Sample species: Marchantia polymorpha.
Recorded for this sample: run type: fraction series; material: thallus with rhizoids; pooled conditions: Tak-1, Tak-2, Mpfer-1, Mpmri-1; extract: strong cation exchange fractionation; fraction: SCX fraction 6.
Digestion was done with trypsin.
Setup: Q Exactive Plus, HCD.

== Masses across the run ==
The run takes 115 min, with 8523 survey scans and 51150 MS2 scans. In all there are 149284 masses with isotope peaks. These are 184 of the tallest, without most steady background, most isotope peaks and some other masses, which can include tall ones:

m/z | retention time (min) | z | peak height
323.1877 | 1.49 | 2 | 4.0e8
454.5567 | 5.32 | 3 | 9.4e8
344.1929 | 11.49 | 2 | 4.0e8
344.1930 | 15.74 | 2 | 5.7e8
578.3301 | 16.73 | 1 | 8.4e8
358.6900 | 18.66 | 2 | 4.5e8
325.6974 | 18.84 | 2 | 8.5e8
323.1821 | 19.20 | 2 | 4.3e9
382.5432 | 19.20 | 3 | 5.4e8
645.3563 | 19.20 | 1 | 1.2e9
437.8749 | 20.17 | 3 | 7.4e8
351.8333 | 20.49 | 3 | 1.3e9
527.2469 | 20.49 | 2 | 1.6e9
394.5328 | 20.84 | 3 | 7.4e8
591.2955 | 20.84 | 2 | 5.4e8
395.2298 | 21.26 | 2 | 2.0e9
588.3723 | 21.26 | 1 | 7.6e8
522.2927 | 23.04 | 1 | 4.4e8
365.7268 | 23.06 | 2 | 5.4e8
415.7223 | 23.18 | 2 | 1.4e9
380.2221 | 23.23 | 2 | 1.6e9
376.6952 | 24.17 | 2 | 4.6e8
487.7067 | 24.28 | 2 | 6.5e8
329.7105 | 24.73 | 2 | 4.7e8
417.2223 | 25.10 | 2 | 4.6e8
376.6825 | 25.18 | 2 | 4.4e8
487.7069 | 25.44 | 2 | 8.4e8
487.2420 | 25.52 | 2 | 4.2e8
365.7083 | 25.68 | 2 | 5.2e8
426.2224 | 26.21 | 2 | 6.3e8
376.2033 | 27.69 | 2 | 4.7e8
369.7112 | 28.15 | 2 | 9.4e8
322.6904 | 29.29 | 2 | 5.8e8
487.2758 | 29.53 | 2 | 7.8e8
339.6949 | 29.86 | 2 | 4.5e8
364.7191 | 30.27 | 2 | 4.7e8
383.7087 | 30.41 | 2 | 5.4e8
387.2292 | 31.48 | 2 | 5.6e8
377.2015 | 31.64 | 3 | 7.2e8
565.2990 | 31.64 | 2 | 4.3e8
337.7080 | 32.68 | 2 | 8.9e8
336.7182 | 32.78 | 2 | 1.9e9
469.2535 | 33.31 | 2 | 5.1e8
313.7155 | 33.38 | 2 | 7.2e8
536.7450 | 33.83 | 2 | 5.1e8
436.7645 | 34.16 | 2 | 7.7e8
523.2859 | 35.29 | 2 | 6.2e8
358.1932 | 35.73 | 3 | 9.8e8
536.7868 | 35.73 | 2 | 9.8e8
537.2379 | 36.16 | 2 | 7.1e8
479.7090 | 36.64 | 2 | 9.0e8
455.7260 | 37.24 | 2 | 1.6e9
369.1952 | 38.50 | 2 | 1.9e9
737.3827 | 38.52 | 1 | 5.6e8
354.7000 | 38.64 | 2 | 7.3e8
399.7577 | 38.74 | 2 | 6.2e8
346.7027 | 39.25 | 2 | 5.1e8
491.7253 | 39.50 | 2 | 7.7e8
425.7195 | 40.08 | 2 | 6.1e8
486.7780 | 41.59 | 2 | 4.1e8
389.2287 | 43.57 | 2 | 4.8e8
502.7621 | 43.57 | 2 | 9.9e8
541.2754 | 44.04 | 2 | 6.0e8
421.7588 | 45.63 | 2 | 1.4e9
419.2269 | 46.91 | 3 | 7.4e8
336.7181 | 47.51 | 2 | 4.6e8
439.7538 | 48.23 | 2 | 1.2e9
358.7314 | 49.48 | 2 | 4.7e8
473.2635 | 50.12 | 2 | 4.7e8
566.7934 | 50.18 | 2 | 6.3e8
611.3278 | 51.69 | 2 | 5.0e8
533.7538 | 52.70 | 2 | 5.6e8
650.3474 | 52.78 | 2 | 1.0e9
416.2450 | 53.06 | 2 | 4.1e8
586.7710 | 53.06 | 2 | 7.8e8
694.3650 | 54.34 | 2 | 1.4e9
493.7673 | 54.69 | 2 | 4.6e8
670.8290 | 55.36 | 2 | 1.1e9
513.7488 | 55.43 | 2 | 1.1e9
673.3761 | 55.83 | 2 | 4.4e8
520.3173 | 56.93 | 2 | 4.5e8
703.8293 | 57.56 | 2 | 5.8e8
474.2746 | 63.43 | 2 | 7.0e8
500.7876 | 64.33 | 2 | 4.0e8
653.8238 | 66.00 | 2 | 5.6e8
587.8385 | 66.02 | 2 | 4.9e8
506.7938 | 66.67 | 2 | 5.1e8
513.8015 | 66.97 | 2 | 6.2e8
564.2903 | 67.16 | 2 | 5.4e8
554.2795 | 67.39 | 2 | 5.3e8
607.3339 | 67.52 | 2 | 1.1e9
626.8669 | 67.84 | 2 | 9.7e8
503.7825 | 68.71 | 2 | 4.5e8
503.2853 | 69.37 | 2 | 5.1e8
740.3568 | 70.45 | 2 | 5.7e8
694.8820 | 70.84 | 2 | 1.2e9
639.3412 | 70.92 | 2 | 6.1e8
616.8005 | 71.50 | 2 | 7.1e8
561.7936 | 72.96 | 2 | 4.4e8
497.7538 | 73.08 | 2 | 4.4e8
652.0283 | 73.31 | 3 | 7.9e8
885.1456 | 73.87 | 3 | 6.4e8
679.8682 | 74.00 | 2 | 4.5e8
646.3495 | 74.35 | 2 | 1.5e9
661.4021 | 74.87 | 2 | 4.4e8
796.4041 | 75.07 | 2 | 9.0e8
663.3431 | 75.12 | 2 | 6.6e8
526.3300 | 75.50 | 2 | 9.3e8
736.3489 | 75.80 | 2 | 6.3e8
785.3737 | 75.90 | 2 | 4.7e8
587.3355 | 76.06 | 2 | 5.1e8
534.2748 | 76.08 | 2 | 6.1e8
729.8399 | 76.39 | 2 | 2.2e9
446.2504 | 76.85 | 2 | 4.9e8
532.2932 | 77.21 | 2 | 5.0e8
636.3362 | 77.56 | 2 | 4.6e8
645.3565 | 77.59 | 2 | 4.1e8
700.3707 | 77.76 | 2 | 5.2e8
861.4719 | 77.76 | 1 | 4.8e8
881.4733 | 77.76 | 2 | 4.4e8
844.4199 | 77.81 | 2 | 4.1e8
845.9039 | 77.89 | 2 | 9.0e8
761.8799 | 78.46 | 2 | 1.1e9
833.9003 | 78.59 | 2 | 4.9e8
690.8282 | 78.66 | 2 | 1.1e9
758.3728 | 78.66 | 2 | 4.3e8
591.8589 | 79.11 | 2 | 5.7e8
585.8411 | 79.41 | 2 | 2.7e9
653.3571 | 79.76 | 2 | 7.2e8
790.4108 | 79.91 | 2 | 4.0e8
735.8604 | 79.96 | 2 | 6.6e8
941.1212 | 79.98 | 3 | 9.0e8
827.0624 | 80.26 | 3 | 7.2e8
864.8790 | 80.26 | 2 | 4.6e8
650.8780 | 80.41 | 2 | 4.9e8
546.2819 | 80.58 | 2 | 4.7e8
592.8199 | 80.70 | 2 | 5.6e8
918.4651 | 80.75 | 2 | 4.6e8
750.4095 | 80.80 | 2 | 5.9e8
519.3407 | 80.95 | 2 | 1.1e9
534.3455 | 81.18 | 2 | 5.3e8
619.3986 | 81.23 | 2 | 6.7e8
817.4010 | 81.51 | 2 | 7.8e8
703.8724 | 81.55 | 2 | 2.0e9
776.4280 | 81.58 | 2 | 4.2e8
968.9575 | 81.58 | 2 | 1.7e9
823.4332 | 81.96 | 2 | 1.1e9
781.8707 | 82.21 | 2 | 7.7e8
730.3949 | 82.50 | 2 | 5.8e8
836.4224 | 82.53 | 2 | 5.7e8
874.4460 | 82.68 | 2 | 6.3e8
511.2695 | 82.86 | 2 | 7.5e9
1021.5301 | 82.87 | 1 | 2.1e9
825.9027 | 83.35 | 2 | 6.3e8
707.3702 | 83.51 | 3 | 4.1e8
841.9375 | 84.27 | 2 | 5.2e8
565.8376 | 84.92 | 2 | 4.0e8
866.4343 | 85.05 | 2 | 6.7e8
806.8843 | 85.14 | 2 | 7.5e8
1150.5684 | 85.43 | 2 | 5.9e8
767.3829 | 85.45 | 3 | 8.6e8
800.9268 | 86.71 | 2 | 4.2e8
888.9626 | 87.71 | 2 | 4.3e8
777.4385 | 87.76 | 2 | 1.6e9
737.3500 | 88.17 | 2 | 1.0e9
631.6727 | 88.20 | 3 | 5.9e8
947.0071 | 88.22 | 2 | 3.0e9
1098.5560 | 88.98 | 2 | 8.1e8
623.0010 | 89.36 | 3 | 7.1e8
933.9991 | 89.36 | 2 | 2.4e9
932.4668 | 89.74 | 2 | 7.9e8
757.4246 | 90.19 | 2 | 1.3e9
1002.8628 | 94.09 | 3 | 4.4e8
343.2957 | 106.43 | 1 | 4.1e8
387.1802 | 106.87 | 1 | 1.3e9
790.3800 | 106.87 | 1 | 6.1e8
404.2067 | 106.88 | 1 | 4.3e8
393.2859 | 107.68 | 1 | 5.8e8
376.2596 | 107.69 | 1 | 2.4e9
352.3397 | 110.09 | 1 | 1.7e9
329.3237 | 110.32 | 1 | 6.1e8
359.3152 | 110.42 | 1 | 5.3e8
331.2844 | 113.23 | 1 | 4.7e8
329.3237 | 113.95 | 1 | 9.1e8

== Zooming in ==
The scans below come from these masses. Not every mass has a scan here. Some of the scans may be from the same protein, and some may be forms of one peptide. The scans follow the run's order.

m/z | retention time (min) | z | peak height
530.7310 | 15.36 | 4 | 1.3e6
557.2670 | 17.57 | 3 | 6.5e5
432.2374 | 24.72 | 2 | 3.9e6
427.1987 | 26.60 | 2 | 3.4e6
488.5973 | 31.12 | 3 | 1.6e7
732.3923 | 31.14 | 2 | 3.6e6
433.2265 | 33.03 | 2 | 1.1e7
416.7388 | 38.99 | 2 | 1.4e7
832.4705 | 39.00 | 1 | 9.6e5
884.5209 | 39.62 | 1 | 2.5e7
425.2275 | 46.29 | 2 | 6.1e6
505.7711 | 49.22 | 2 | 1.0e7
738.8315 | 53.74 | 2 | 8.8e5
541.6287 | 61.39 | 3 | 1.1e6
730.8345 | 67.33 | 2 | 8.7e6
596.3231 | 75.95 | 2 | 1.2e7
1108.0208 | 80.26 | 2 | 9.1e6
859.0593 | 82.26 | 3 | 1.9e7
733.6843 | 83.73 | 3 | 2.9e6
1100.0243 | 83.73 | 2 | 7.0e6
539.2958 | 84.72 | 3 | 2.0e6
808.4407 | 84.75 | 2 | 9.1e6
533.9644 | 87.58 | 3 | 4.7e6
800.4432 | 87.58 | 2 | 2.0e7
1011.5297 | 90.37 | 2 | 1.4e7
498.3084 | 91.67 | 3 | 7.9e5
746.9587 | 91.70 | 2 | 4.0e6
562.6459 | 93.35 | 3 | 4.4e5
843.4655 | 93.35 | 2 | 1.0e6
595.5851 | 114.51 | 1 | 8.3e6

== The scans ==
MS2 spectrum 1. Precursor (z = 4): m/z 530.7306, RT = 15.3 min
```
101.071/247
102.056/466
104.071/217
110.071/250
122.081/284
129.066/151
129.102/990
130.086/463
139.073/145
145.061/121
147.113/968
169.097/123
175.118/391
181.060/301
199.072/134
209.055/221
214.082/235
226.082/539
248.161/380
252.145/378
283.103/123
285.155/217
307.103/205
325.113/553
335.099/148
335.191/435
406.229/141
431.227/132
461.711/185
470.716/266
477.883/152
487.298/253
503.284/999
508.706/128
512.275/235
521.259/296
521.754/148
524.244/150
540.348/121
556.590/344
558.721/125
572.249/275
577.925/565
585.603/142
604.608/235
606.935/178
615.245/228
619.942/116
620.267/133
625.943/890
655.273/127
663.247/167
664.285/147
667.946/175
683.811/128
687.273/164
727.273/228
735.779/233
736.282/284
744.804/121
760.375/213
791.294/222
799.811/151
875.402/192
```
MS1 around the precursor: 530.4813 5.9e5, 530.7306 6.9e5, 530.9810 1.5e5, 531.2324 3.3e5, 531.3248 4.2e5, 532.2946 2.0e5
Peak identities: 147.113 -> y1 +K, 248.161 -> y2 +T, 335.191 -> y3 +S, 406.229 -> y4 +A, 503.284 -> y5 +P, 252.145 -> y5^2, 875.402 -> y8 +DEQ, 577.925 -> y15^3, 606.935 -> y16^3 +S, 625.943 -> y17^3 +G, 129.102 -> y1-H2O, 130.086 -> y1-NH3, 226.082 -> b2-H2O, 283.103 -> b3-H2O, 735.779 -> b13-H2O^2, 799.811 -> b14-H2O^2, 102.056 -> a1, 145.061 -> int(GS), 169.097 -> int(PA), 101.071 -> Imm-Q, 110.071 -> Imm-H, 736.282 -> b13-H2O^2+i
Candidate sequences:
  ENGSSVDRM[Oxidation]DHDEQPASTK via the M+1 peak (prob. 85%)
  ENGSSVDRMDH[Oxidation]DEQPASTK via the M+1 peak (prob. 15%)
Protein: 26S proteasome non-ATPase regulatory subunit 2 homolog (Mp_5g07110, A0AAF6BFT4)

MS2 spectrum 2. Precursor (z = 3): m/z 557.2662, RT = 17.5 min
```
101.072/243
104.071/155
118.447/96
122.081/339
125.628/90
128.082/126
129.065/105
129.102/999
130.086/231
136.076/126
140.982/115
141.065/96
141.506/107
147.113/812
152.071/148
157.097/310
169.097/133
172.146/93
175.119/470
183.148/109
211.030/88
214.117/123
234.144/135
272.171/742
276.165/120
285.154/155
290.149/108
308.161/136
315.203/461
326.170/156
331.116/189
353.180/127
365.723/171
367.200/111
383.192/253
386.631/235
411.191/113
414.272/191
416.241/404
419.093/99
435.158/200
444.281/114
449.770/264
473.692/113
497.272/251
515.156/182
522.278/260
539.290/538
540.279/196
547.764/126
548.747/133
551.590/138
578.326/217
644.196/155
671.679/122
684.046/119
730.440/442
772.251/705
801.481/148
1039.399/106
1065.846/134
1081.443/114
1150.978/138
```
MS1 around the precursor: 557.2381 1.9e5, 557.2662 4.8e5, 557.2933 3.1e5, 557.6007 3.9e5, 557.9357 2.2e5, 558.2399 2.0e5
Peak identities: 147.113 -> y1 +K, 315.203 -> y3 +PA, 414.272 -> y4 +V, 730.440 -> y7 +STK, 365.723 -> y7^2, 801.481 -> y8 +A, 449.770 -> y9^2 +P, 578.326 -> y11^2 +EQ, 515.156 -> b4, 644.196 -> b5 +E, 772.251 -> b6 +Q, 386.631 -> b6^2, 435.158 -> b7^2 +P, 129.102 -> y1-H2O, 130.086 -> y1-NH3, 551.590 -> prec-NH3^3, 101.072 -> Imm-Q
Candidate sequences:
  M[Oxidation]DHDEQPASTKVPAK (prob. 99%)
Protein: 26S proteasome non-ATPase regulatory subunit 2 homolog (Mp_5g07110, A0AAF6BFT4)

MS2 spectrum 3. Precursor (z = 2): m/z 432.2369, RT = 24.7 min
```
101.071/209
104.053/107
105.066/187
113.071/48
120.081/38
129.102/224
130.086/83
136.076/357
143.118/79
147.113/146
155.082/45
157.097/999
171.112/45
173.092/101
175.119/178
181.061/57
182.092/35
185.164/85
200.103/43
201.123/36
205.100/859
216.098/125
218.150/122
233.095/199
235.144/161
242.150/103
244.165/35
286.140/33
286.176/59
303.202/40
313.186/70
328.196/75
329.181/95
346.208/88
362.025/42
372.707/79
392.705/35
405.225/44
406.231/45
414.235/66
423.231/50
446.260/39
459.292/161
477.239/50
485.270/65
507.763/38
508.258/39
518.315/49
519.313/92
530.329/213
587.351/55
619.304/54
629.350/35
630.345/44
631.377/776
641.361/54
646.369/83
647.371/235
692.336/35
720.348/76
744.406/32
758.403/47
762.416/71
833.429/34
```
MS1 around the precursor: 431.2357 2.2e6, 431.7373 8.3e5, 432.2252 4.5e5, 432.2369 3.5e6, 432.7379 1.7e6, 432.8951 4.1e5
Peak identities: 147.113 -> y1 +K, 218.150 -> y2 +A, 346.208 -> y3 +Q, 459.292 -> y4 +L, 530.329 -> y5 +A, 631.377 -> y6 +T, 762.416 -> y7 +M, 233.095 -> b2 +TM, 129.102 -> y1-H2O, 130.086 -> y1-NH3, 201.123 -> y2-NH3, 328.196 -> y3-H2O, 329.181 -> y3-NH3, 744.406 -> y7-H2O, 372.707 -> y7-H2O^2, 205.100 -> a2, 423.231 -> prec-H2O^2, 286.176 -> int(TAL), 313.186 -> int(ALQ), 414.235 -> int(TALQ), 101.071 -> Imm-Q, 104.053 -> Imm-M
Candidate sequences:
  TMTALQAK (prob. 99%)
Protein: T-complex protein 1 subunit gamma (Mp_7g14360, A0AAF6BZI4)

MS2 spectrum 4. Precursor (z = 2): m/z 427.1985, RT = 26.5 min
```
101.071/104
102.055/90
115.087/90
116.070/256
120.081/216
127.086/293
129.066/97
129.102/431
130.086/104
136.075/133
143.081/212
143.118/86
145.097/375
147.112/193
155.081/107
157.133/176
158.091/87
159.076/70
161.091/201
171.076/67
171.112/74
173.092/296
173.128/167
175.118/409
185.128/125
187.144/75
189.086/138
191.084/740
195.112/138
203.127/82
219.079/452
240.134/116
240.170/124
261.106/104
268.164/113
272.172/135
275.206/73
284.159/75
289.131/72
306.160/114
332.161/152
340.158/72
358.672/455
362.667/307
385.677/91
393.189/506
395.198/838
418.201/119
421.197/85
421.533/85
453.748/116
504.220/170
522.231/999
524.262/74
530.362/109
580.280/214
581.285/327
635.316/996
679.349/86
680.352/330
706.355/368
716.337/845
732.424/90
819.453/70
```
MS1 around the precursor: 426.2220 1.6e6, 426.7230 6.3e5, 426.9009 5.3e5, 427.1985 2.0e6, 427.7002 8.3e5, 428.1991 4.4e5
Peak identities: 175.118 -> y1 +R, 306.160 -> y2 +M, 393.189 -> y3 +S, 522.231 -> y4 +E, 635.316 -> y5 +L, 706.355 -> y6 +A, 219.079 -> b2 +M[Oxidation]A, 332.161 -> b3 +L, 158.091 -> y1-NH3, 289.131 -> y2-NH3, 504.220 -> y4-H2O, 155.081 -> b2-CH4SO, 268.164 -> b3-CH4SO, 191.084 -> a2, 395.198 -> prec-CH4SO^2, 102.055 -> Imm-E
Candidate sequences:
  M[Oxidation]ALESMR (prob. 99%)
Protein: 26S proteasome non-ATPase regulatory subunit 2 homolog (Mp_5g07110, A0AAF6BFT4)

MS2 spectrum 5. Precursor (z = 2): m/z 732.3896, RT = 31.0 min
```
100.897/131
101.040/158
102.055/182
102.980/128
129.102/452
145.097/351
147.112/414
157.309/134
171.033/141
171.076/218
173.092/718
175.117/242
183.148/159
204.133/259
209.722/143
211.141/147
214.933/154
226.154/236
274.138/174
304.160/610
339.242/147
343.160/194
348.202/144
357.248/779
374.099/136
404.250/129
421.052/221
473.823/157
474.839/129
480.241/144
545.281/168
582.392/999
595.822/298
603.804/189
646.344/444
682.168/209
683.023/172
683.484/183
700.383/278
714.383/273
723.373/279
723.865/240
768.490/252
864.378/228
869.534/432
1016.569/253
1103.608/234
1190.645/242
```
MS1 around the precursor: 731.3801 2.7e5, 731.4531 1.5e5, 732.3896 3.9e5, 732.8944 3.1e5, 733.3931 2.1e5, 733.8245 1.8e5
Peak identities: 147.112 -> y1 +K, 357.248 -> y3 +PL, 582.392 -> y5 +PK, 768.490 -> y7 +SV, 869.534 -> y8 +T, 1016.569 -> y9 +M[Oxidation], 1103.608 -> y10 +S, 1190.645 -> y11 +S, 595.822 -> y11^2, 646.344 -> y12^2 +T, 173.092 -> b2 +TA, 274.138 -> b3 +T, 129.102 -> y1-H2O, 343.160 -> b4-H2O, 864.378 -> b9-H2O, 145.097 -> a2, 723.373 -> prec-H2O^2, 723.865 -> prec-NH3^2, 183.148 -> int(PL-CO), 211.141 -> int(PL), 226.154 -> int(PK)
Candidate sequences:
  TATSSM[Oxidation]TSVPKPLK (prob. 99%)
Protein: 26S proteasome non-ATPase regulatory subunit 2 homolog (Mp_5g07110, A0AAF6BFT4)

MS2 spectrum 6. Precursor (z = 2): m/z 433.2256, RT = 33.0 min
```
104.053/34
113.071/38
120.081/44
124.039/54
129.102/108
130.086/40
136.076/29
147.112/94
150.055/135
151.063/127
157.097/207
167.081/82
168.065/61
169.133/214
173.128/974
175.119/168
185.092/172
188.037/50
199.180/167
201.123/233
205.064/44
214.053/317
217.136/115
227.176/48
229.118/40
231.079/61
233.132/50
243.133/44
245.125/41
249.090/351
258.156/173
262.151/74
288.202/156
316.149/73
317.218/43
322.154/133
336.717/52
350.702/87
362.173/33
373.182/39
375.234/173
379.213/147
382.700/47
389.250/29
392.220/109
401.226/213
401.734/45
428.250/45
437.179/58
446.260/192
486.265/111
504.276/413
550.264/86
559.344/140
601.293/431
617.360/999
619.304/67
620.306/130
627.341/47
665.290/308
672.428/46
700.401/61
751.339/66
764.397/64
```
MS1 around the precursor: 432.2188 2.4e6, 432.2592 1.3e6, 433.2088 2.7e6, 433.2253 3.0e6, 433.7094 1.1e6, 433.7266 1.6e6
Peak identities: 175.119 -> y1 +R, 262.151 -> y2 +S, 375.234 -> y3 +L, 504.276 -> y4 +E, 617.360 -> y5 +I, 764.397 -> y6 +M[Oxidation], 382.700 -> y6^2, 249.090 -> b2 +TM[Oxidation], 362.173 -> b3 +I, 245.125 -> y2-NH3, 486.265 -> y4-H2O, 700.401 -> y6-CH4SO, 350.702 -> y6-CH4SO^2, 185.092 -> b2-CH4SO, 231.079 -> b2-H2O, 401.226 -> prec-CH4SO^2, 104.053 -> Imm-M
Candidate sequences:
  TM[Oxidation]IELSR (prob. 90%)
  TM[Oxidation]LELSR (prob. 10%)
Protein: T-complex protein 1 subunit gamma (Mp_7g14360, A0AAF6BZI4)
Probable second peptide in the scan: SLDIDM[Oxidation]R, 2+, precursor 433.21. Ions: 201.123 -> b2, 316.149 -> b3, 322.154 -> y2, 437.179 -> y3, 550.264 -> y4, 665.290 -> y5

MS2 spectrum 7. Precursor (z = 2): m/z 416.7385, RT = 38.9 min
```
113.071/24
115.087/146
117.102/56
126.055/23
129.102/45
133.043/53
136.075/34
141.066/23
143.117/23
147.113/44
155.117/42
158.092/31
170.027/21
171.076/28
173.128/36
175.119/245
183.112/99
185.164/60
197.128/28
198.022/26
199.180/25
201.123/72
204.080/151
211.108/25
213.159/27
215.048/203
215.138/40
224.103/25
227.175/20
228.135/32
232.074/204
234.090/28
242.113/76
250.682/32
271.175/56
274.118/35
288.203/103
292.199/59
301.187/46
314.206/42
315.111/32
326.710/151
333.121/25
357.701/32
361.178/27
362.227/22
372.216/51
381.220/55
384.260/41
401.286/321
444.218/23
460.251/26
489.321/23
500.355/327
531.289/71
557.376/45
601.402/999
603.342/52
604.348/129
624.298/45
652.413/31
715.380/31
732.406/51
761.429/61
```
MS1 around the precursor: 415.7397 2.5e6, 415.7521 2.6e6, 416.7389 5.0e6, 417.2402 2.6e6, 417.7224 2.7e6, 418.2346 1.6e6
Peak identities: 175.119 -> y1 +R, 288.203 -> y2 +L, 401.286 -> y3 +L, 500.355 -> y4 +V, 250.682 -> y4^2, 601.402 -> y5 +T, 761.429 -> y6 +C[Carbamidomethyl], 381.220 -> y6^2, 232.074 -> b2 +AC[Carbamidomethyl], 333.121 -> b3 +T, 158.092 -> y1-NH3, 271.175 -> y2-NH3, 384.260 -> y3-NH3, 292.199 -> y5-H2O^2, 372.216 -> y6-H2O^2, 315.111 -> b3-H2O, 204.080 -> a2, 173.128 -> int(TV-CO), 183.112 -> int(TV-H2O), 185.164 -> int(VL-CO), 199.180 -> int(LL-CO), 201.123 -> int(TV), 213.159 -> int(VL), 227.175 -> int(LL), 314.206 -> int(TVL), 133.043 -> Imm-C(cam)
Candidate sequences:
  AC[Carbamidomethyl]TVLLR (prob. 99%)
Protein: T-complex protein 1 subunit gamma (Mp_7g14360, A0AAF6BZI4)

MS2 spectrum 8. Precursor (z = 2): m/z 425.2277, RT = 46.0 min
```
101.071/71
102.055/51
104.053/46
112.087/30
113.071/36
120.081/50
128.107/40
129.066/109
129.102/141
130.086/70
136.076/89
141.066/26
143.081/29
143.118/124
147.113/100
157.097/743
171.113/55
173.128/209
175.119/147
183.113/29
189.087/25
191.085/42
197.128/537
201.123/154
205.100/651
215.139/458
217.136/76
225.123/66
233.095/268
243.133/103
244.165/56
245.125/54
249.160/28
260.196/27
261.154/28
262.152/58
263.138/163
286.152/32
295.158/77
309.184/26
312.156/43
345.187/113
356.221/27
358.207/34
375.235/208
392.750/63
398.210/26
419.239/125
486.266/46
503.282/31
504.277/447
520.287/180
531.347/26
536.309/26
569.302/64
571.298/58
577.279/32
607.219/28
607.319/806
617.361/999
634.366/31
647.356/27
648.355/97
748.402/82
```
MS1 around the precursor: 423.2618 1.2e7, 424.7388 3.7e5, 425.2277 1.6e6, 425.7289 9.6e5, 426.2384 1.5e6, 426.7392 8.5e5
Relative to scan 6, this peptide measures about 16.00 Da lighter. The peaks in common include scan 6's y1, y2, y3, y4 and y5. Shifted by that mass: scan 6's b2 to 233.095, y6 to 748.402.
Peak identities: 175.119 -> y1 +R, 262.152 -> y2 +S, 375.235 -> y3 +L, 504.277 -> y4 +E, 617.361 -> y5 +I, 309.184 -> y5^2, 748.402 -> y6 +M, 233.095 -> b2 +TM, 245.125 -> y2-NH3, 358.207 -> y3-NH3, 486.266 -> y4-H2O, 205.100 -> a2, 102.055 -> Imm-E, 104.053 -> Imm-M, 112.087 -> Imm-R-NH3
Candidate sequences:
  TMIELSR (prob. 90%)
  TMLELSR (prob. 10%)
Protein: T-complex protein 1 subunit gamma (Mp_7g14360, A0AAF6BZI4)

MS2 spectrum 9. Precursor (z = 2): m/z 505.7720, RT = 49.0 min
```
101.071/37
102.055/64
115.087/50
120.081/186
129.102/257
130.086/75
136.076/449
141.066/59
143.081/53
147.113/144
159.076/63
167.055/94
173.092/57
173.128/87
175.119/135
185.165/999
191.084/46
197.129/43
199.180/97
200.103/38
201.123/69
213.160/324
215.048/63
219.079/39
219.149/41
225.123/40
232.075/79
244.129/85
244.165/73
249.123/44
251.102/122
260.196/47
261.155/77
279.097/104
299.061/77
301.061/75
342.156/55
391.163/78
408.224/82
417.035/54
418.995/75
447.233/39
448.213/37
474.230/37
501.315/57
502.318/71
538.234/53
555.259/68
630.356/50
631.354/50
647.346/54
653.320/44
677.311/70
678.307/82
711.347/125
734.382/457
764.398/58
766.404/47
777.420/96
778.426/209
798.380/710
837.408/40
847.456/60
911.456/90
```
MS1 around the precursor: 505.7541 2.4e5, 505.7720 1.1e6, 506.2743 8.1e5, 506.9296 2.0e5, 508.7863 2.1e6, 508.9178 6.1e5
Peak identities: 147.113 -> y1 +K, 261.155 -> y2 +N, 408.224 -> y3 +F, 555.259 -> y4 +M[Oxidation], 711.347 -> y6 +GV, 798.380 -> y7 +S, 911.456 -> y8 +L, 213.160 -> b2 +VL, 129.102 -> y1-H2O, 130.086 -> y1-NH3, 244.129 -> y2-NH3, 538.234 -> y4-NH3, 647.346 -> y6-CH4SO, 734.382 -> y7-CH4SO, 447.233 -> y8-H2O^2, 185.165 -> a2, 173.128 -> int(LS-CO), 201.123 -> int(LS), 391.163 -> int(SGVM[Oxidation]), 120.081 -> Imm-F
Candidate sequences:
  VLSGVM[Oxidation]FNK (prob. 99%)
Protein: T-complex protein 1 subunit gamma (Mp_7g14360, A0AAF6BZI4)

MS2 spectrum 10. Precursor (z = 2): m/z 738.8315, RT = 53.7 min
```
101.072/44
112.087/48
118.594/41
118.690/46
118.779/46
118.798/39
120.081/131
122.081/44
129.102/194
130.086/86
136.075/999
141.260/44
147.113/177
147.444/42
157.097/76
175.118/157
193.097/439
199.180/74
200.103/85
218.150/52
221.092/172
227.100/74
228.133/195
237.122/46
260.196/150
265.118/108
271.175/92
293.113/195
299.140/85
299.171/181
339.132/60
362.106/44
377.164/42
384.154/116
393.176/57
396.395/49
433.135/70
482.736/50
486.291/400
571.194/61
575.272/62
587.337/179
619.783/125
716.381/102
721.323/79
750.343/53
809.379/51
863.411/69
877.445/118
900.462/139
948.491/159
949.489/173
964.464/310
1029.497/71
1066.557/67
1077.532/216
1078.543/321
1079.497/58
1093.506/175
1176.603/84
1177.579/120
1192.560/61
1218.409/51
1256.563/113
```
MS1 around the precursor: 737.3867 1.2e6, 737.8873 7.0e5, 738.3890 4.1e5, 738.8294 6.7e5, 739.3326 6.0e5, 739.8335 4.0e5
Peak identities: 147.113 -> y1 +K, 260.196 -> y2 +L, 486.291 -> y4 +PE, 587.337 -> y5 +T, 716.381 -> y6 +E, 863.411 -> y7 +M[Oxidation], 964.464 -> y8 +T, 482.736 -> y8^2, 1093.506 -> y9 +E, 1256.563 -> y10 +Y, 221.092 -> b2 +GY, 384.154 -> b3 +Y, 129.102 -> y1-H2O, 130.086 -> y1-NH3, 900.462 -> y8-CH4SO, 619.783 -> y10-H2O^2, 193.097 -> a2, 227.100 -> int(PE), 265.118 -> int(YE-CO), 293.113 -> int(YE), 136.075 -> Imm-Y
Candidate sequences:
  GYYETM[Oxidation]ETPELK (prob. 99%)
Protein: 26S proteasome non-ATPase regulatory subunit 2 homolog (Mp_5g07110, A0AAF6BFT4)

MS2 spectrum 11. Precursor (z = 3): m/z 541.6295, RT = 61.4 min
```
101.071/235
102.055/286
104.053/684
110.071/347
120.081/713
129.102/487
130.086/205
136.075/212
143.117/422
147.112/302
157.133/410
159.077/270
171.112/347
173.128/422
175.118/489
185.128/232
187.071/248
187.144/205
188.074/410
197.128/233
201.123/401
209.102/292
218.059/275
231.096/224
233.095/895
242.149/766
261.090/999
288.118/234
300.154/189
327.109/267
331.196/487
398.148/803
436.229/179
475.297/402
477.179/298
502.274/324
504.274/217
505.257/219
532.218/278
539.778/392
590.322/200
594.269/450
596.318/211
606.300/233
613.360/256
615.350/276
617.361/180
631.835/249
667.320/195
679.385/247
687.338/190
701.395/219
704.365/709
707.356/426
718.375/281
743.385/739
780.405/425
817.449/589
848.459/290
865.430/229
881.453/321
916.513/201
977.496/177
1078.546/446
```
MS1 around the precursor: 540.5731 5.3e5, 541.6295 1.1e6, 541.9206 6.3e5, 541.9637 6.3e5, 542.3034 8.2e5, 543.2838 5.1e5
Peak identities: 175.118 -> y1 +R, 475.297 -> y4 +ATK, 590.322 -> y5 +D, 704.365 -> y6 +N, 817.449 -> y7 +L, 916.513 -> y8 +V, 613.360 -> y11^2 +PVL, 327.109 -> b2 +[Acetyl]-M[Oxidation]H, 398.148 -> b3 +A, 594.269 -> b5 +PV, 707.356 -> b6 +L, 687.338 -> y6-NH3, 288.118 -> int(DAT), 104.053 -> Imm-M, 110.071 -> Imm-H
Candidate sequences:
  [Acetyl]-M[Oxidation]HAPVLVLNDATKR (prob. 99%)
Protein: T-complex protein 1 subunit gamma (Mp_7g14360, A0AAF6BZI4)

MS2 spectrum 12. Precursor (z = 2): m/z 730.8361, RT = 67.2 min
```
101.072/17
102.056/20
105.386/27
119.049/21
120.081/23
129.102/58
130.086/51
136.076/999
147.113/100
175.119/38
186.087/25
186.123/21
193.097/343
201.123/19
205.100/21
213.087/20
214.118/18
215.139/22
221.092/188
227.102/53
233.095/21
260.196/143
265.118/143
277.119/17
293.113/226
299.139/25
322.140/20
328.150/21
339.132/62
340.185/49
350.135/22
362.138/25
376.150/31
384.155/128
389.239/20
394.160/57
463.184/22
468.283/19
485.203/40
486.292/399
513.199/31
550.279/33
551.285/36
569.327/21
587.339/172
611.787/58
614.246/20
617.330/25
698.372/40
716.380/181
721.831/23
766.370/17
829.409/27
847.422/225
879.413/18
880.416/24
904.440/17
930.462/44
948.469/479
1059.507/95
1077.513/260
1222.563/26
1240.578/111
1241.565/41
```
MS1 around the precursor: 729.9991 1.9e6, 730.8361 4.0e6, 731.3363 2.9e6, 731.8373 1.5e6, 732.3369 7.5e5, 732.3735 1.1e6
Compared with scan 10, the neutral mass is about 15.99 Da lighter. Shared peaks include scan 10's b2, b3, y1, y2, y4, y5 and y6. Shifted by that mass: that scan's y7 to 847.422, y8 to 948.469, y9 to 1077.513, y10 to 1240.578.
Peak identities: 147.113 -> y1 +K, 260.196 -> y2 +L, 389.239 -> y3 +E, 486.292 -> y4 +P, 587.339 -> y5 +T, 716.380 -> y6 +E, 847.422 -> y7 +M, 948.469 -> y8 +T, 1077.513 -> y9 +E, 1240.578 -> y10 +Y, 221.092 -> b2 +GY, 384.155 -> b3 +Y, 513.199 -> b4 +E, 614.246 -> b5 +T, 129.102 -> y1-H2O, 130.086 -> y1-NH3, 468.283 -> y4-H2O, 569.327 -> y5-H2O, 698.372 -> y6-H2O, 829.409 -> y7-H2O, 930.462 -> y8-H2O, 1059.507 -> y9-H2O, 1222.563 -> y10-H2O, 611.787 -> y10-H2O^2, 193.097 -> a2, 485.203 -> a4, 721.831 -> prec-H2O^2, 205.100 -> int(TM-CO), 227.102 -> int(PE), 233.095 -> int(TM), 265.118 -> int(YE-CO), 293.113 -> int(YE), 328.150 -> int(ETP), 340.185 -> int(PEL), 362.138 -> int(ETM), 376.150 -> int(YET-H2O), 394.160 -> int(YET), 463.184 -> int(TMET), 102.056 -> Imm-E, 136.076 -> Imm-Y
Candidate sequences:
  GYYETMETPELK (prob. 99%)
Protein: 26S proteasome non-ATPase regulatory subunit 2 homolog (Mp_5g07110, A0AAF6BFT4)

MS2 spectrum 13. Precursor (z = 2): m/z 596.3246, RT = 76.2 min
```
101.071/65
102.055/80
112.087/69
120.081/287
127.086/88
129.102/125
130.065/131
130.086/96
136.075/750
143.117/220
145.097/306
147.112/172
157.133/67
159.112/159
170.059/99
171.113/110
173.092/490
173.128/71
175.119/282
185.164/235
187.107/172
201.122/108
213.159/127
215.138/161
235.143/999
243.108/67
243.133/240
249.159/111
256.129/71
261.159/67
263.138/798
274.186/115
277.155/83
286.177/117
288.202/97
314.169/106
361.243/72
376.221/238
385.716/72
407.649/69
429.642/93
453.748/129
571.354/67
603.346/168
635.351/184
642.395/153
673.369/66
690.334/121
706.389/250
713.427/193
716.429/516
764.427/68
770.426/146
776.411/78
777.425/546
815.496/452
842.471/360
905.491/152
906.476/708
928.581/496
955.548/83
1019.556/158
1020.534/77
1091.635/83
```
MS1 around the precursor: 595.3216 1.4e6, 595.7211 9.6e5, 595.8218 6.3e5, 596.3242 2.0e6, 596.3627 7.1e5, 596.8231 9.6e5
Peak identities: 175.119 -> y1 +R, 288.202 -> y2 +L, 635.351 -> y5 +SM[Oxidation]L, 706.389 -> y6 +A, 777.425 -> y7 +A, 906.476 -> y8 +E, 1019.556 -> y9 +I, 173.092 -> b2 +TA, 286.177 -> b3 +I, 571.354 -> y5-CH4SO, 642.395 -> y6-CH4SO, 713.427 -> y7-CH4SO, 842.471 -> y8-CH4SO, 955.548 -> y9-CH4SO, 145.097 -> a2, 314.169 -> int(AIE), 102.055 -> Imm-E, 112.087 -> Imm-R-NH3
Candidate sequences:
  TAIEAASM[Oxidation]LLR (prob. 99%)
Protein: T-complex protein 1 subunit gamma (Mp_7g14360, A0AAF6BZI4)

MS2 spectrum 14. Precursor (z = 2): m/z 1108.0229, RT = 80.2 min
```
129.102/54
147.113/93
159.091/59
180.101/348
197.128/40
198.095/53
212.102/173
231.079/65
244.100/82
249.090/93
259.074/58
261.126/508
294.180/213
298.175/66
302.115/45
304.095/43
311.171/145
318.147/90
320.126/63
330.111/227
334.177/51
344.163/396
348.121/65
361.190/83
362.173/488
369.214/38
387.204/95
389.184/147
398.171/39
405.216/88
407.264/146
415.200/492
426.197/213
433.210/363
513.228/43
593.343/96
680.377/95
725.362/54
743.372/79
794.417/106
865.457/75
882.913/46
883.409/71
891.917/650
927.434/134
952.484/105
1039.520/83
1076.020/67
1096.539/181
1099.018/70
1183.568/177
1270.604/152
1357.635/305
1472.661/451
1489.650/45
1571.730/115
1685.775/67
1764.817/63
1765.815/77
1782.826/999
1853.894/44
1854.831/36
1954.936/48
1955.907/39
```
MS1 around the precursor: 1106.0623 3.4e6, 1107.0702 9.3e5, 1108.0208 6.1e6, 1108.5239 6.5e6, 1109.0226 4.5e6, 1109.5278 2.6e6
Peak identities: 147.113 -> y1 +K, 294.180 -> y2 +F, 407.264 -> y3 +L, 593.343 -> y4 +W, 680.377 -> y5 +S, 794.417 -> y6 +N, 865.457 -> y7 +A, 952.484 -> y8 +S, 1039.520 -> y9 +S, 1096.539 -> y10 +G, 1183.568 -> y11 +S, 1270.604 -> y12 +S, 1357.635 -> y13 +S, 1472.661 -> y14 +D, 1571.730 -> y15 +V, 1685.775 -> y16 +N, 1782.826 -> y17 +P, 891.917 -> y17^2, 927.434 -> y18^2 +A, 261.126 -> b2 +LM[Oxidation], 362.173 -> b3 +T, 433.210 -> b4 +A, 743.372 -> b7 +PNV, 129.102 -> y1-H2O, 1764.817 -> y17-H2O, 882.913 -> y17-H2O^2, 883.409 -> y17-NH3^2, 197.128 -> b2-CH4SO, 298.175 -> b3-CH4SO, 344.163 -> b3-H2O, 369.214 -> b4-CH4SO, 415.200 -> b4-H2O, 725.362 -> b7-H2O, 334.177 -> a3, 405.216 -> a4, 1076.020 -> prec-CH4SO^2, 1099.018 -> prec-H2O^2, 212.102 -> int(PN), 231.079 -> int(M[Oxidation]T-H2O), 249.090 -> int(M[Oxidation]T), 302.115 -> int(M[Oxidation]TA-H2O), 311.171 -> int(PNV), 320.126 -> int(M[Oxidation]TA), 387.204 -> int(SWL), 426.197 -> int(PNVD), 513.228 -> int(PNVDS), 159.091 -> Imm-W, 1765.815 -> y17-H2O+i
Candidate sequences:
  LM[Oxidation]TAPNVDSSSGSSANSWLFK (prob. 99%)
Protein: 26S proteasome non-ATPase regulatory subunit 2 homolog (Mp_5g07110, A0AAF6BFT4)

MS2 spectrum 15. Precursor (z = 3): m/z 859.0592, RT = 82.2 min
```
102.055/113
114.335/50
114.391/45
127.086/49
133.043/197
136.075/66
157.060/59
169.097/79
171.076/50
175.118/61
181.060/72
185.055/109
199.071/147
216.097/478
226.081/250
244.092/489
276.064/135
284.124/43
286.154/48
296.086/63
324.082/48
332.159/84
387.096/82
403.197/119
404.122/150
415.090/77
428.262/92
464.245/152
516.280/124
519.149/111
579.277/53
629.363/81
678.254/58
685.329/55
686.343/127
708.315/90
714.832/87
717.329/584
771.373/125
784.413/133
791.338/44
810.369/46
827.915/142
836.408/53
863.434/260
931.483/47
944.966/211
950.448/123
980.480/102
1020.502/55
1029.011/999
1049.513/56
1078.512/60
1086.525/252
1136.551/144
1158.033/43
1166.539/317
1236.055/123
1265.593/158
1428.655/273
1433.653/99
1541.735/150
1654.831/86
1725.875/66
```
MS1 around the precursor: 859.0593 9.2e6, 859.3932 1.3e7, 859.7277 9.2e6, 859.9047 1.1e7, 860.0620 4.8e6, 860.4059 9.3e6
Peak identities: 175.118 -> y1 +R, 464.245 -> y4 +STT, 579.277 -> y5 +D, 708.315 -> y6 +E, 836.408 -> y7 +K, 950.448 -> y8 +N, 1049.513 -> y9 +V, 1136.551 -> y10 +S, 1265.593 -> y11 +E, 1428.655 -> y12 +Y, 714.832 -> y12^2, 1541.735 -> y13 +L, 771.373 -> y13^2, 1654.831 -> y14 +L, 827.915 -> y14^2, 1725.875 -> y15 +A, 863.434 -> y15^2, 944.966 -> y16^2 +Y, 980.480 -> y17^2 +A, 1029.011 -> y18^2 +P, 1086.525 -> y19^2 +D, 1166.539 -> y20^2 +C[Carbamidomethyl], 244.092 -> b2 +NE, 404.122 -> b3 +C[Carbamidomethyl], 519.149 -> b4 +D, 1020.502 -> y18-NH3^2, 1158.033 -> y20-NH3^2, 226.081 -> b2-H2O, 387.096 -> b3-NH3, 216.097 -> a2, 169.097 -> int(PA), 276.064 -> int(C[Carbamidomethyl]D), 284.124 -> int(DPA), 332.159 -> int(PAY), 403.197 -> int(PAYA), 516.280 -> int(PAYAL), 629.363 -> int(PAYALL), 102.055 -> Imm-E, 133.043 -> Imm-C(cam), 136.075 -> Imm-Y
Candidate sequences:
  NEC[Carbamidomethyl]DPAYALLYESVNKEDSTTR (prob. 99%)
Protein: 26S proteasome non-ATPase regulatory subunit 2 homolog (Mp_5g07110, A0AAF6BFT4)
Probable second peptide in the scan: VWPEEM[Oxidation]FPMQPVGR, 2+, precursor 859.91. Ions: 286.154 -> b2, 428.262 -> y4, 784.413 -> y7, 931.483 -> y8, 1078.512 -> y9, 1433.653 -> y12

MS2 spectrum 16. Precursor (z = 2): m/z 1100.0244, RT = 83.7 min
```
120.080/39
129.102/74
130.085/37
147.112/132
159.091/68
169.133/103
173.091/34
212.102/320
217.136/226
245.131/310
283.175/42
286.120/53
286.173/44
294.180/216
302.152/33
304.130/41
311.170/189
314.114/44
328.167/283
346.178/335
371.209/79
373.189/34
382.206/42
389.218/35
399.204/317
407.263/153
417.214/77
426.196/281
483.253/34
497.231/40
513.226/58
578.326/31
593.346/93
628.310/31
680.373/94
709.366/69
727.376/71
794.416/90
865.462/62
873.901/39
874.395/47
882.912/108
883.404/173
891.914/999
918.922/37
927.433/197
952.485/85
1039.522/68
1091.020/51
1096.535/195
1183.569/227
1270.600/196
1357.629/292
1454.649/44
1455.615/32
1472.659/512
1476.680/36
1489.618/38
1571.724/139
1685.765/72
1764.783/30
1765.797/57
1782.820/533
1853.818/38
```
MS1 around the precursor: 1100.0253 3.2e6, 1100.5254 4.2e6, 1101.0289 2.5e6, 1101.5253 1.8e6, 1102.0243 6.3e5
Relative to scan 14, this peptide measures about 16.00 Da lighter. Shared peaks include that scan's y12, y13, y14, y15, y16, y17, y17^2 and y18^2. Moved by the same mass: scan 14's b2 to 245.131, b3 to 346.178, b4 to 417.214, b7 to 727.376.
Peak identities: 147.112 -> y1 +K, 294.180 -> y2 +F, 407.263 -> y3 +L, 593.346 -> y4 +W, 680.373 -> y5 +S, 794.416 -> y6 +N, 952.485 -> y8 +SA, 1039.522 -> y9 +S, 1096.535 -> y10 +G, 1183.569 -> y11 +S, 1270.600 -> y12 +S, 1357.629 -> y13 +S, 1472.659 -> y14 +D, 1571.724 -> y15 +V, 1685.765 -> y16 +N, 1782.820 -> y17 +P, 891.914 -> y17^2, 927.433 -> y18^2 +A, 245.131 -> b2 +LM, 346.178 -> b3 +T, 417.214 -> b4 +A, 628.310 -> b6 +PN, 727.376 -> b7 +V, 129.102 -> y1-H2O, 130.085 -> y1-NH3, 1454.649 -> y14-H2O, 1765.797 -> y17-NH3, 882.912 -> y17-H2O^2, 883.404 -> y17-NH3^2, 918.922 -> y18-NH3^2, 328.167 -> b3-H2O, 399.204 -> b4-H2O, 709.366 -> b7-H2O, 217.136 -> a2, 389.218 -> a4, 1091.020 -> prec-H2O^2, 173.091 -> int(TA), 212.102 -> int(PN), 286.120 -> int(MTA-H2O), 304.130 -> int(MTA), 311.170 -> int(PNV), 382.206 -> int(APNV), 426.196 -> int(PNVD), 513.226 -> int(PNVDS), 120.080 -> Imm-F, 159.091 -> Imm-W
Candidate sequences:
  LMTAPNVDSSSGSSANSWLFK (prob. 99%)
Protein: 26S proteasome non-ATPase regulatory subunit 2 homolog (Mp_5g07110, A0AAF6BFT4)

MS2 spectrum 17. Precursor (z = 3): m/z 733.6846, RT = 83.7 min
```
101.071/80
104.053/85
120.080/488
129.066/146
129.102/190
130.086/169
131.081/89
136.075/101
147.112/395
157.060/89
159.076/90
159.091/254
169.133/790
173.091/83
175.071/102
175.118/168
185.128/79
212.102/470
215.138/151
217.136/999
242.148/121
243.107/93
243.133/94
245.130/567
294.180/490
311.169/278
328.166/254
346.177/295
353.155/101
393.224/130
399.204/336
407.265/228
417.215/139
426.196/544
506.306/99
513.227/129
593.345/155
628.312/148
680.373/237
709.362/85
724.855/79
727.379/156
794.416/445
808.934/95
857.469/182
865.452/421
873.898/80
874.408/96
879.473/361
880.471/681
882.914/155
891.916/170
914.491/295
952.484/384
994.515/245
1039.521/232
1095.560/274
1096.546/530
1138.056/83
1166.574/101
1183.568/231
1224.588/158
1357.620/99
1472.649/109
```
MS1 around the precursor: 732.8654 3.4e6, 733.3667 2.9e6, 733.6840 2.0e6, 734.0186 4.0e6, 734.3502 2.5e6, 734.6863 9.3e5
Same neutral mass as scan 16, in a different charge state and at about the same time. Recurring here: scan 16's y6, y8, y9, y10, y11, y13, y14 and y17^2.
Peak identities: 147.112 -> y1 +K, 294.180 -> y2 +F, 407.265 -> y3 +L, 593.345 -> y4 +W, 680.373 -> y5 +S, 794.416 -> y6 +N, 865.452 -> y7 +A, 952.484 -> y8 +S, 1039.521 -> y9 +S, 1096.546 -> y10 +G, 1183.568 -> y11 +S, 1357.620 -> y13 +SS, 1472.649 -> y14 +D, 891.916 -> y17^2 +PNV, 245.130 -> b2 +LM, 346.177 -> b3 +T, 417.215 -> b4 +A, 628.312 -> b6 +PN, 727.379 -> b7 +V, 129.102 -> y1-H2O, 130.086 -> y1-NH3, 882.914 -> y17-H2O^2, 328.166 -> b3-H2O, 399.204 -> b4-H2O, 709.362 -> b7-H2O, 217.136 -> a2, 131.081 -> int(SA-CO), 157.060 -> int(SS-H2O), 159.076 -> int(SA), 173.091 -> int(TA), 175.071 -> int(SS), 212.102 -> int(PN), 311.169 -> int(PNV), 426.196 -> int(PNVD), 513.227 -> int(PNVDS), 104.053 -> Imm-M, 120.080 -> Imm-F, 159.091 -> Imm-W
Candidate sequences:
  LMTAPNVDSSSGSSANSWLFK (prob. 99%)
Protein: 26S proteasome non-ATPase regulatory subunit 2 homolog (Mp_5g07110, A0AAF6BFT4)
Probable second peptide in the scan: GAGGGATNPFEIAFR, 2+, precursor 732.87. Ions: 129.066 -> b2, 175.118 -> y1, 243.107 -> b4, 393.224 -> y3, 506.306 -> y4, 879.473 -> y7

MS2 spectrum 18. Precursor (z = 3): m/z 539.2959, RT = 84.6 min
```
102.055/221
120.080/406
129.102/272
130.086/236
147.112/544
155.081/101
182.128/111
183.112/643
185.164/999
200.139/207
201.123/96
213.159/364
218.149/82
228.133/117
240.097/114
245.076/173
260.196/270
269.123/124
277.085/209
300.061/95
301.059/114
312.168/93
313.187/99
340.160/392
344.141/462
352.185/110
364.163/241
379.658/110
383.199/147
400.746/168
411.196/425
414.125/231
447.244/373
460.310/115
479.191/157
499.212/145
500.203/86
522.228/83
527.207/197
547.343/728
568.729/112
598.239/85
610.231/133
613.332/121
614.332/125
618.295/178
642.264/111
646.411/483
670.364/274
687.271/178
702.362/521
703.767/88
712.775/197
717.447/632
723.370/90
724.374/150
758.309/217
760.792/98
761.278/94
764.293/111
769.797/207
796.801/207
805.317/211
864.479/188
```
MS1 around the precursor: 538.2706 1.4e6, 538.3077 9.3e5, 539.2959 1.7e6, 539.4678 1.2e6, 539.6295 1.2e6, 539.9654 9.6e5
Peak identities: 147.112 -> y1 +K, 260.196 -> y2 +L, 460.310 -> y4 +SI, 547.343 -> y5 +S, 646.411 -> y6 +V, 717.447 -> y7 +A, 864.479 -> y8 +M[Oxidation], 702.362 -> y15^2, 213.159 -> b2 +LV, 129.102 -> y1-H2O, 130.086 -> y1-NH3, 670.364 -> y15-CH4SO^2, 185.164 -> a2, 269.123 -> int(PGGG), 340.160 -> int(PGGGA), 411.196 -> int(PGGGAA), 102.055 -> Imm-E
Candidate sequences:
  LVPGGGAAEM[Oxidation]AVSSILK (prob. 99%)
Protein: T-complex protein 1 subunit gamma (Mp_7g14360, A0AAF6BZI4)

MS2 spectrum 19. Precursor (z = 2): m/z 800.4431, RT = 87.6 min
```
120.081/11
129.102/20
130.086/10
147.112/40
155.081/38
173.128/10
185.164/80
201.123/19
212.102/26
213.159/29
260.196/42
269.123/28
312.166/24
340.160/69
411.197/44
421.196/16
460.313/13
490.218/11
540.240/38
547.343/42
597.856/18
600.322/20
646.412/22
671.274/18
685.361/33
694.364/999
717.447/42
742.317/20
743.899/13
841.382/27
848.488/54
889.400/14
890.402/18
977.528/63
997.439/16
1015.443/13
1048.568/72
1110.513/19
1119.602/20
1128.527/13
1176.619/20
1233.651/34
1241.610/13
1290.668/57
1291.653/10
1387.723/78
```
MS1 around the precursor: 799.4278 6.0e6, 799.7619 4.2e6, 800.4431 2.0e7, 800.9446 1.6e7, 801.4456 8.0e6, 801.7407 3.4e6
Relative to scan 18, the neutral mass is about 15.99 Da lighter. Shared peaks include that scan's b2, y1, y2, y4, y5, y6 and y7. Shifted by that mass, divided by the ion's charge: that scan's y8 to 848.488, y15^2 to 694.364.
Peak identities: 147.112 -> y1 +K, 260.196 -> y2 +L, 460.313 -> y4 +SI, 547.343 -> y5 +S, 646.412 -> y6 +V, 717.447 -> y7 +A, 848.488 -> y8 +M, 977.528 -> y9 +E, 1048.568 -> y10 +A, 1119.602 -> y11 +A, 1176.619 -> y12 +G, 1233.651 -> y13 +G, 1290.668 -> y14 +G, 1387.723 -> y15 +P, 694.364 -> y15^2, 743.899 -> y16^2 +V, 213.159 -> b2 +LV, 129.102 -> y1-H2O, 130.086 -> y1-NH3, 685.361 -> y15-H2O^2, 185.164 -> a2, 155.081 -> int(PG), 173.128 -> int(SI-CO), 201.123 -> int(SI), 212.102 -> int(PGG), 269.123 -> int(PGGG), 340.160 -> int(PGGGA), 411.197 -> int(PGGGAA)
Candidate sequences:
  LVPGGGAAEMAVSSILK (prob. 99%)
Protein: T-complex protein 1 subunit gamma (Mp_7g14360, A0AAF6BZI4)

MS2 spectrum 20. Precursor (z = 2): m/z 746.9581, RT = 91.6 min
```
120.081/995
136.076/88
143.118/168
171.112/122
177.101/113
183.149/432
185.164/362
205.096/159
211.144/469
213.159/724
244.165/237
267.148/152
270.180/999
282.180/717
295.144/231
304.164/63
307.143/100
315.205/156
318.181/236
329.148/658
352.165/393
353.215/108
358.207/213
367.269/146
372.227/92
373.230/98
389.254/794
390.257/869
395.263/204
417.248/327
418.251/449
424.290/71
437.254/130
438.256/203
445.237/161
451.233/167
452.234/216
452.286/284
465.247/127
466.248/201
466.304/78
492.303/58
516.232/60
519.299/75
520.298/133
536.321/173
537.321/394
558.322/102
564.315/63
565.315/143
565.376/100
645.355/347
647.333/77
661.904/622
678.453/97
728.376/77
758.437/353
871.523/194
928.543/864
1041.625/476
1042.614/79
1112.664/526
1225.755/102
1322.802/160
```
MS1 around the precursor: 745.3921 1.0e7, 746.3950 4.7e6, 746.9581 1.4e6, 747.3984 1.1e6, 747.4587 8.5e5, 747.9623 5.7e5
Peak identities: 244.165 -> y2 +PK, 358.207 -> y3 +N, 445.237 -> y4 +S, 558.322 -> y5 +I, 645.355 -> y6 +S, 758.437 -> y7 +L, 871.523 -> y8 +I, 928.543 -> y9 +G, 1041.625 -> y10 +L, 1112.664 -> y11 +A, 1225.755 -> y12 +L, 1322.802 -> y13 +P, 661.904 -> y13^2, 171.112 -> b2 +AV, 452.286 -> b5 +PLA, 143.118 -> a2, 424.290 -> a5, 282.180 -> int(PLA), 395.263 -> int(PLAL)
Candidate sequences:
  AVPLALGILSISNPK (prob. 99%)
Protein: 26S proteasome non-ATPase regulatory subunit 2 homolog (Mp_5g07110, A0AAF6BFT4)

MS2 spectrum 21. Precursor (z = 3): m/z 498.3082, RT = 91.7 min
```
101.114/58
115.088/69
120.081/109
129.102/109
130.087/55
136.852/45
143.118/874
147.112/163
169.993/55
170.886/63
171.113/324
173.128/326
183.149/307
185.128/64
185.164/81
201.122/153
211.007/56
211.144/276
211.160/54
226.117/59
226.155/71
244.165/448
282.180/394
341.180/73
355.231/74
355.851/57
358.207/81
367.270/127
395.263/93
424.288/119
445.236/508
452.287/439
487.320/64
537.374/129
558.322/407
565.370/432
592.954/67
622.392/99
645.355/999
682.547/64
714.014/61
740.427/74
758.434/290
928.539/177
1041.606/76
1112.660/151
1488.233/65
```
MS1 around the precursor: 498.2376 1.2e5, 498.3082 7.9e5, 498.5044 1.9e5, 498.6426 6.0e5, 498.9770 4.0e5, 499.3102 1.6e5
Same neutral mass as scan 20, at another charge and at about the same time. The peaks in common include scan 20's y2, y3, y4, y5, y6, y7, y9 and y11.
Peak identities: 147.112 -> y1 +K, 244.165 -> y2 +P, 358.207 -> y3 +N, 445.236 -> y4 +S, 558.322 -> y5 +I, 645.355 -> y6 +S, 758.434 -> y7 +L, 928.539 -> y9 +GI, 1112.660 -> y11 +AL, 171.113 -> b2 +AV, 452.287 -> b5 +PLA, 565.370 -> b6 +L, 622.392 -> b7 +G, 129.102 -> y1-H2O, 130.087 -> y1-NH3, 226.155 -> y2-H2O, 341.180 -> y3-NH3, 740.427 -> y7-H2O, 143.118 -> a2, 424.288 -> a5, 537.374 -> a6, 173.128 -> int(LS-CO), 183.149 -> int(PL-CO), 185.128 -> int(LA), 201.122 -> int(LS), 211.144 -> int(PL), 282.180 -> int(PLA), 355.231 -> int(LALG), 395.263 -> int(PLAL)
Candidate sequences:
  AVPLALGILSISNPK (prob. 99%)
Protein: 26S proteasome non-ATPase regulatory subunit 2 homolog (Mp_5g07110, A0AAF6BFT4)

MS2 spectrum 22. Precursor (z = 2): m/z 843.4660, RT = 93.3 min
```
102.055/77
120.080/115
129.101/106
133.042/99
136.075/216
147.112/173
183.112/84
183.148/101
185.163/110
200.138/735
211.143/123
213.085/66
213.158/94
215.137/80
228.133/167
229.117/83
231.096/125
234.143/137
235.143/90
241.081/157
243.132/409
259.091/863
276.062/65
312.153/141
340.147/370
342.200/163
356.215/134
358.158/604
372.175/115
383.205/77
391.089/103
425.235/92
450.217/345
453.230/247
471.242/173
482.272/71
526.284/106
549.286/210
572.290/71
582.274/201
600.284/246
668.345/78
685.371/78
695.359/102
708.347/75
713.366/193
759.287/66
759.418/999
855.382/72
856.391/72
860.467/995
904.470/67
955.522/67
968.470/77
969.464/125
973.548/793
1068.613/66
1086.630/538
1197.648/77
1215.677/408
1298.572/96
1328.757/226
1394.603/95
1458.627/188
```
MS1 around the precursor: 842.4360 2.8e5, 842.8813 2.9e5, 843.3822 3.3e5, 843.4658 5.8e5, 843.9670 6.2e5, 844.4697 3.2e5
Peak identities: 147.112 -> y1 +K, 234.143 -> y2 +S, 450.217 -> y4 +TD, 549.286 -> y5 +V, 759.418 -> y7 +PI, 860.467 -> y8 +T, 973.548 -> y9 +L, 1086.630 -> y10 +L, 1215.677 -> y11 +E, 1328.757 -> y12 +L, 259.091 -> b2 +EE, 358.158 -> b3 +V, 471.242 -> b4 +L, 600.284 -> b5 +E, 713.366 -> b6 +L, 129.101 -> y1-H2O, 1068.613 -> y10-H2O, 241.081 -> b2-H2O, 340.147 -> b3-H2O, 453.230 -> b4-H2O, 582.274 -> b5-H2O, 695.359 -> b6-H2O, 102.055 -> a1, 231.096 -> a2, 572.290 -> a5, 685.371 -> a6, 183.148 -> int(PI-CO), 185.163 -> int(VL-CO), 211.143 -> int(PI), 213.158 -> int(VL), 215.137 -> int(LT), 229.117 -> int(EV), 243.132 -> int(LE), 342.200 -> int(EVL), 356.215 -> int(LEL), 526.284 -> int(PIVTD)
Candidate sequences:
  EEVLELLTPIVTDSK (prob. 99%)
Protein: 26S proteasome non-ATPase regulatory subunit 2 homolog (Mp_5g07110, A0AAF6BFT4)

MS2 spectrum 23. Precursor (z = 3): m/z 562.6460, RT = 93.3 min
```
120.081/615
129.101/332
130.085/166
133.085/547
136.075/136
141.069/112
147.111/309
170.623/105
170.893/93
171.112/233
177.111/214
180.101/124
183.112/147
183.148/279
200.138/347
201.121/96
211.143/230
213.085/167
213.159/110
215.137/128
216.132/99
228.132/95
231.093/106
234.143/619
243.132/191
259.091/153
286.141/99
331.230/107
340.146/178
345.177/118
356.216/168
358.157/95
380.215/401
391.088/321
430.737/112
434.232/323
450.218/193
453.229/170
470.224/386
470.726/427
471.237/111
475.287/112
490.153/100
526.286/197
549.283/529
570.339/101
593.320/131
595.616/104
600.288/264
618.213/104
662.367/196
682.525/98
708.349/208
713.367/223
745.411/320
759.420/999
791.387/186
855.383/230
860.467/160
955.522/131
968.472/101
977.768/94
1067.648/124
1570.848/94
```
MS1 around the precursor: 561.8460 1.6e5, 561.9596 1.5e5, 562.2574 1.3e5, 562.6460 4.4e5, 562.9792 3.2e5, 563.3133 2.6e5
Same neutral mass as scan 22, at another charge and at about the same time. Shared peaks include scan 22's b5, b6, y1, y2, y4, y5, y7 and y8.
Peak identities: 147.111 -> y1 +K, 234.143 -> y2 +S, 450.218 -> y4 +TD, 549.283 -> y5 +V, 662.367 -> y6 +I, 759.420 -> y7 +P, 380.215 -> y7^2, 860.467 -> y8 +T, 430.737 -> y8^2, 259.091 -> b2 +EE, 358.157 -> b3 +V, 471.237 -> b4 +L, 600.288 -> b5 +E, 713.367 -> b6 +L, 129.101 -> y1-H2O, 130.085 -> y1-NH3, 216.132 -> y2-H2O, 340.146 -> b3-H2O, 453.229 -> b4-H2O, 231.093 -> a2, 356.216 -> int(LEL), 526.286 -> int(PIVTD)
Candidate sequences:
  EEVLELLTPIVTDSK (prob. 99%)
Protein: 26S proteasome non-ATPase regulatory subunit 2 homolog (Mp_5g07110, A0AAF6BFT4)
Probable second peptide in the scan: NIC[Carbamidomethyl]DDVLM[Oxidation]DFDALK, 3+, precursor 562.26. Ions: 228.132 -> b2, 331.230 -> y3, 618.213 -> b5, 708.349 -> y6, 855.383 -> y7, 968.472 -> y8

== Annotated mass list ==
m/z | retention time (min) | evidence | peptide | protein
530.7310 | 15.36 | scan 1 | ENGSSVDRM[Oxidation]DHDEQPASTK via the M+1 peak (site uncertain) | 26S proteasome non-ATPase regulatory subunit 2 homolog (A0AAF6BFT4)
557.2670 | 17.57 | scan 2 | M[Oxidation]DHDEQPASTKVPAK | 26S proteasome non-ATPase regulatory subunit 2 homolog (A0AAF6BFT4)
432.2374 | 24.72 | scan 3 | TMTALQAK | T-complex protein 1 subunit gamma (A0AAF6BZI4)
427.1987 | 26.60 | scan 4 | M[Oxidation]ALESMR | 26S proteasome non-ATPase regulatory subunit 2 homolog (A0AAF6BFT4)
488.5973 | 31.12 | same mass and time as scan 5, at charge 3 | TATSSM[Oxidation]TSVPKPLK | 26S proteasome non-ATPase regulatory subunit 2 homolog (A0AAF6BFT4)
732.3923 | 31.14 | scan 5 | TATSSM[Oxidation]TSVPKPLK | 26S proteasome non-ATPase regulatory subunit 2 homolog (A0AAF6BFT4)
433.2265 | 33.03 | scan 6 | TM[Oxidation]IELSR | T-complex protein 1 subunit gamma (A0AAF6BZI4)
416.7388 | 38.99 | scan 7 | AC[Carbamidomethyl]TVLLR | T-complex protein 1 subunit gamma (A0AAF6BZI4)
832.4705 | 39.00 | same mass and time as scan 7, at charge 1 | AC[Carbamidomethyl]TVLLR | T-complex protein 1 subunit gamma (A0AAF6BZI4)
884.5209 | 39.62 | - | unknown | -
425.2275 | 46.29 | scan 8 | TMIELSR | T-complex protein 1 subunit gamma (A0AAF6BZI4)
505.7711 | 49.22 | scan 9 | VLSGVM[Oxidation]FNK | T-complex protein 1 subunit gamma (A0AAF6BZI4)
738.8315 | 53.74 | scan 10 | GYYETM[Oxidation]ETPELK | 26S proteasome non-ATPase regulatory subunit 2 homolog (A0AAF6BFT4)
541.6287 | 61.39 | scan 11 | [Acetyl]-M[Oxidation]HAPVLVLNDATKR | T-complex protein 1 subunit gamma (A0AAF6BZI4)
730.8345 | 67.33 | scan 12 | GYYETMETPELK | 26S proteasome non-ATPase regulatory subunit 2 homolog (A0AAF6BFT4)
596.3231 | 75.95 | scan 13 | TAIEAASM[Oxidation]LLR | T-complex protein 1 subunit gamma (A0AAF6BZI4)
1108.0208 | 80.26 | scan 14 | LM[Oxidation]TAPNVDSSSGSSANSWLFK | 26S proteasome non-ATPase regulatory subunit 2 homolog (A0AAF6BFT4)
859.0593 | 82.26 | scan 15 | NEC[Carbamidomethyl]DPAYALLYESVNKEDSTTR | 26S proteasome non-ATPase regulatory subunit 2 homolog (A0AAF6BFT4)
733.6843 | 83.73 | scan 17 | LMTAPNVDSSSGSSANSWLFK | 26S proteasome non-ATPase regulatory subunit 2 homolog (A0AAF6BFT4)
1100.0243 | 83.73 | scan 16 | LMTAPNVDSSSGSSANSWLFK | 26S proteasome non-ATPase regulatory subunit 2 homolog (A0AAF6BFT4)
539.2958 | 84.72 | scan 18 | LVPGGGAAEM[Oxidation]AVSSILK | T-complex protein 1 subunit gamma (A0AAF6BZI4)
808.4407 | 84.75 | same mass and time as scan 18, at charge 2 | LVPGGGAAEM[Oxidation]AVSSILK | T-complex protein 1 subunit gamma (A0AAF6BZI4)
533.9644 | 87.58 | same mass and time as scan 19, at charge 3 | LVPGGGAAEMAVSSILK | T-complex protein 1 subunit gamma (A0AAF6BZI4)
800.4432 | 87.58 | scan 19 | LVPGGGAAEMAVSSILK | T-complex protein 1 subunit gamma (A0AAF6BZI4)
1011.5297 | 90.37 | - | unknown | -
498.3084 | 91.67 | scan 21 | AVPLALGILSISNPK | 26S proteasome non-ATPase regulatory subunit 2 homolog (A0AAF6BFT4)
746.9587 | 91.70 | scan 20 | AVPLALGILSISNPK | 26S proteasome non-ATPase regulatory subunit 2 homolog (A0AAF6BFT4)
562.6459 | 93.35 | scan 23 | EEVLELLTPIVTDSK | 26S proteasome non-ATPase regulatory subunit 2 homolog (A0AAF6BFT4)
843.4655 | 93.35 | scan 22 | EEVLELLTPIVTDSK | 26S proteasome non-ATPase regulatory subunit 2 homolog (A0AAF6BFT4)
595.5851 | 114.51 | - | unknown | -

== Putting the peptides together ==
- Scans 1, 2, 4, 5, 10, 12, 14, 15, 16, 17, 20, 21, 22 and 23: 9 peptides of 26S proteasome non-ATPase regulatory subunit 2 homolog (Mp_5g07110, A0AAF6BFT4). These scans cover residues 7-29, 74-80, 85-98, 109-120, 395-415, 471-492, 509-523 and 680-694 of its 904 residues.
- Scans 3, 6, 7, 8, 9, 11, 13, 18 and 19: 7 peptides of T-complex protein 1 subunit gamma (Mp_7g14360, A0AAF6BZI4). These scans cover residues 1-14, 77-83, 213-221, 371-377, 407-423, 462-469 and 508-518 of its 556 residues.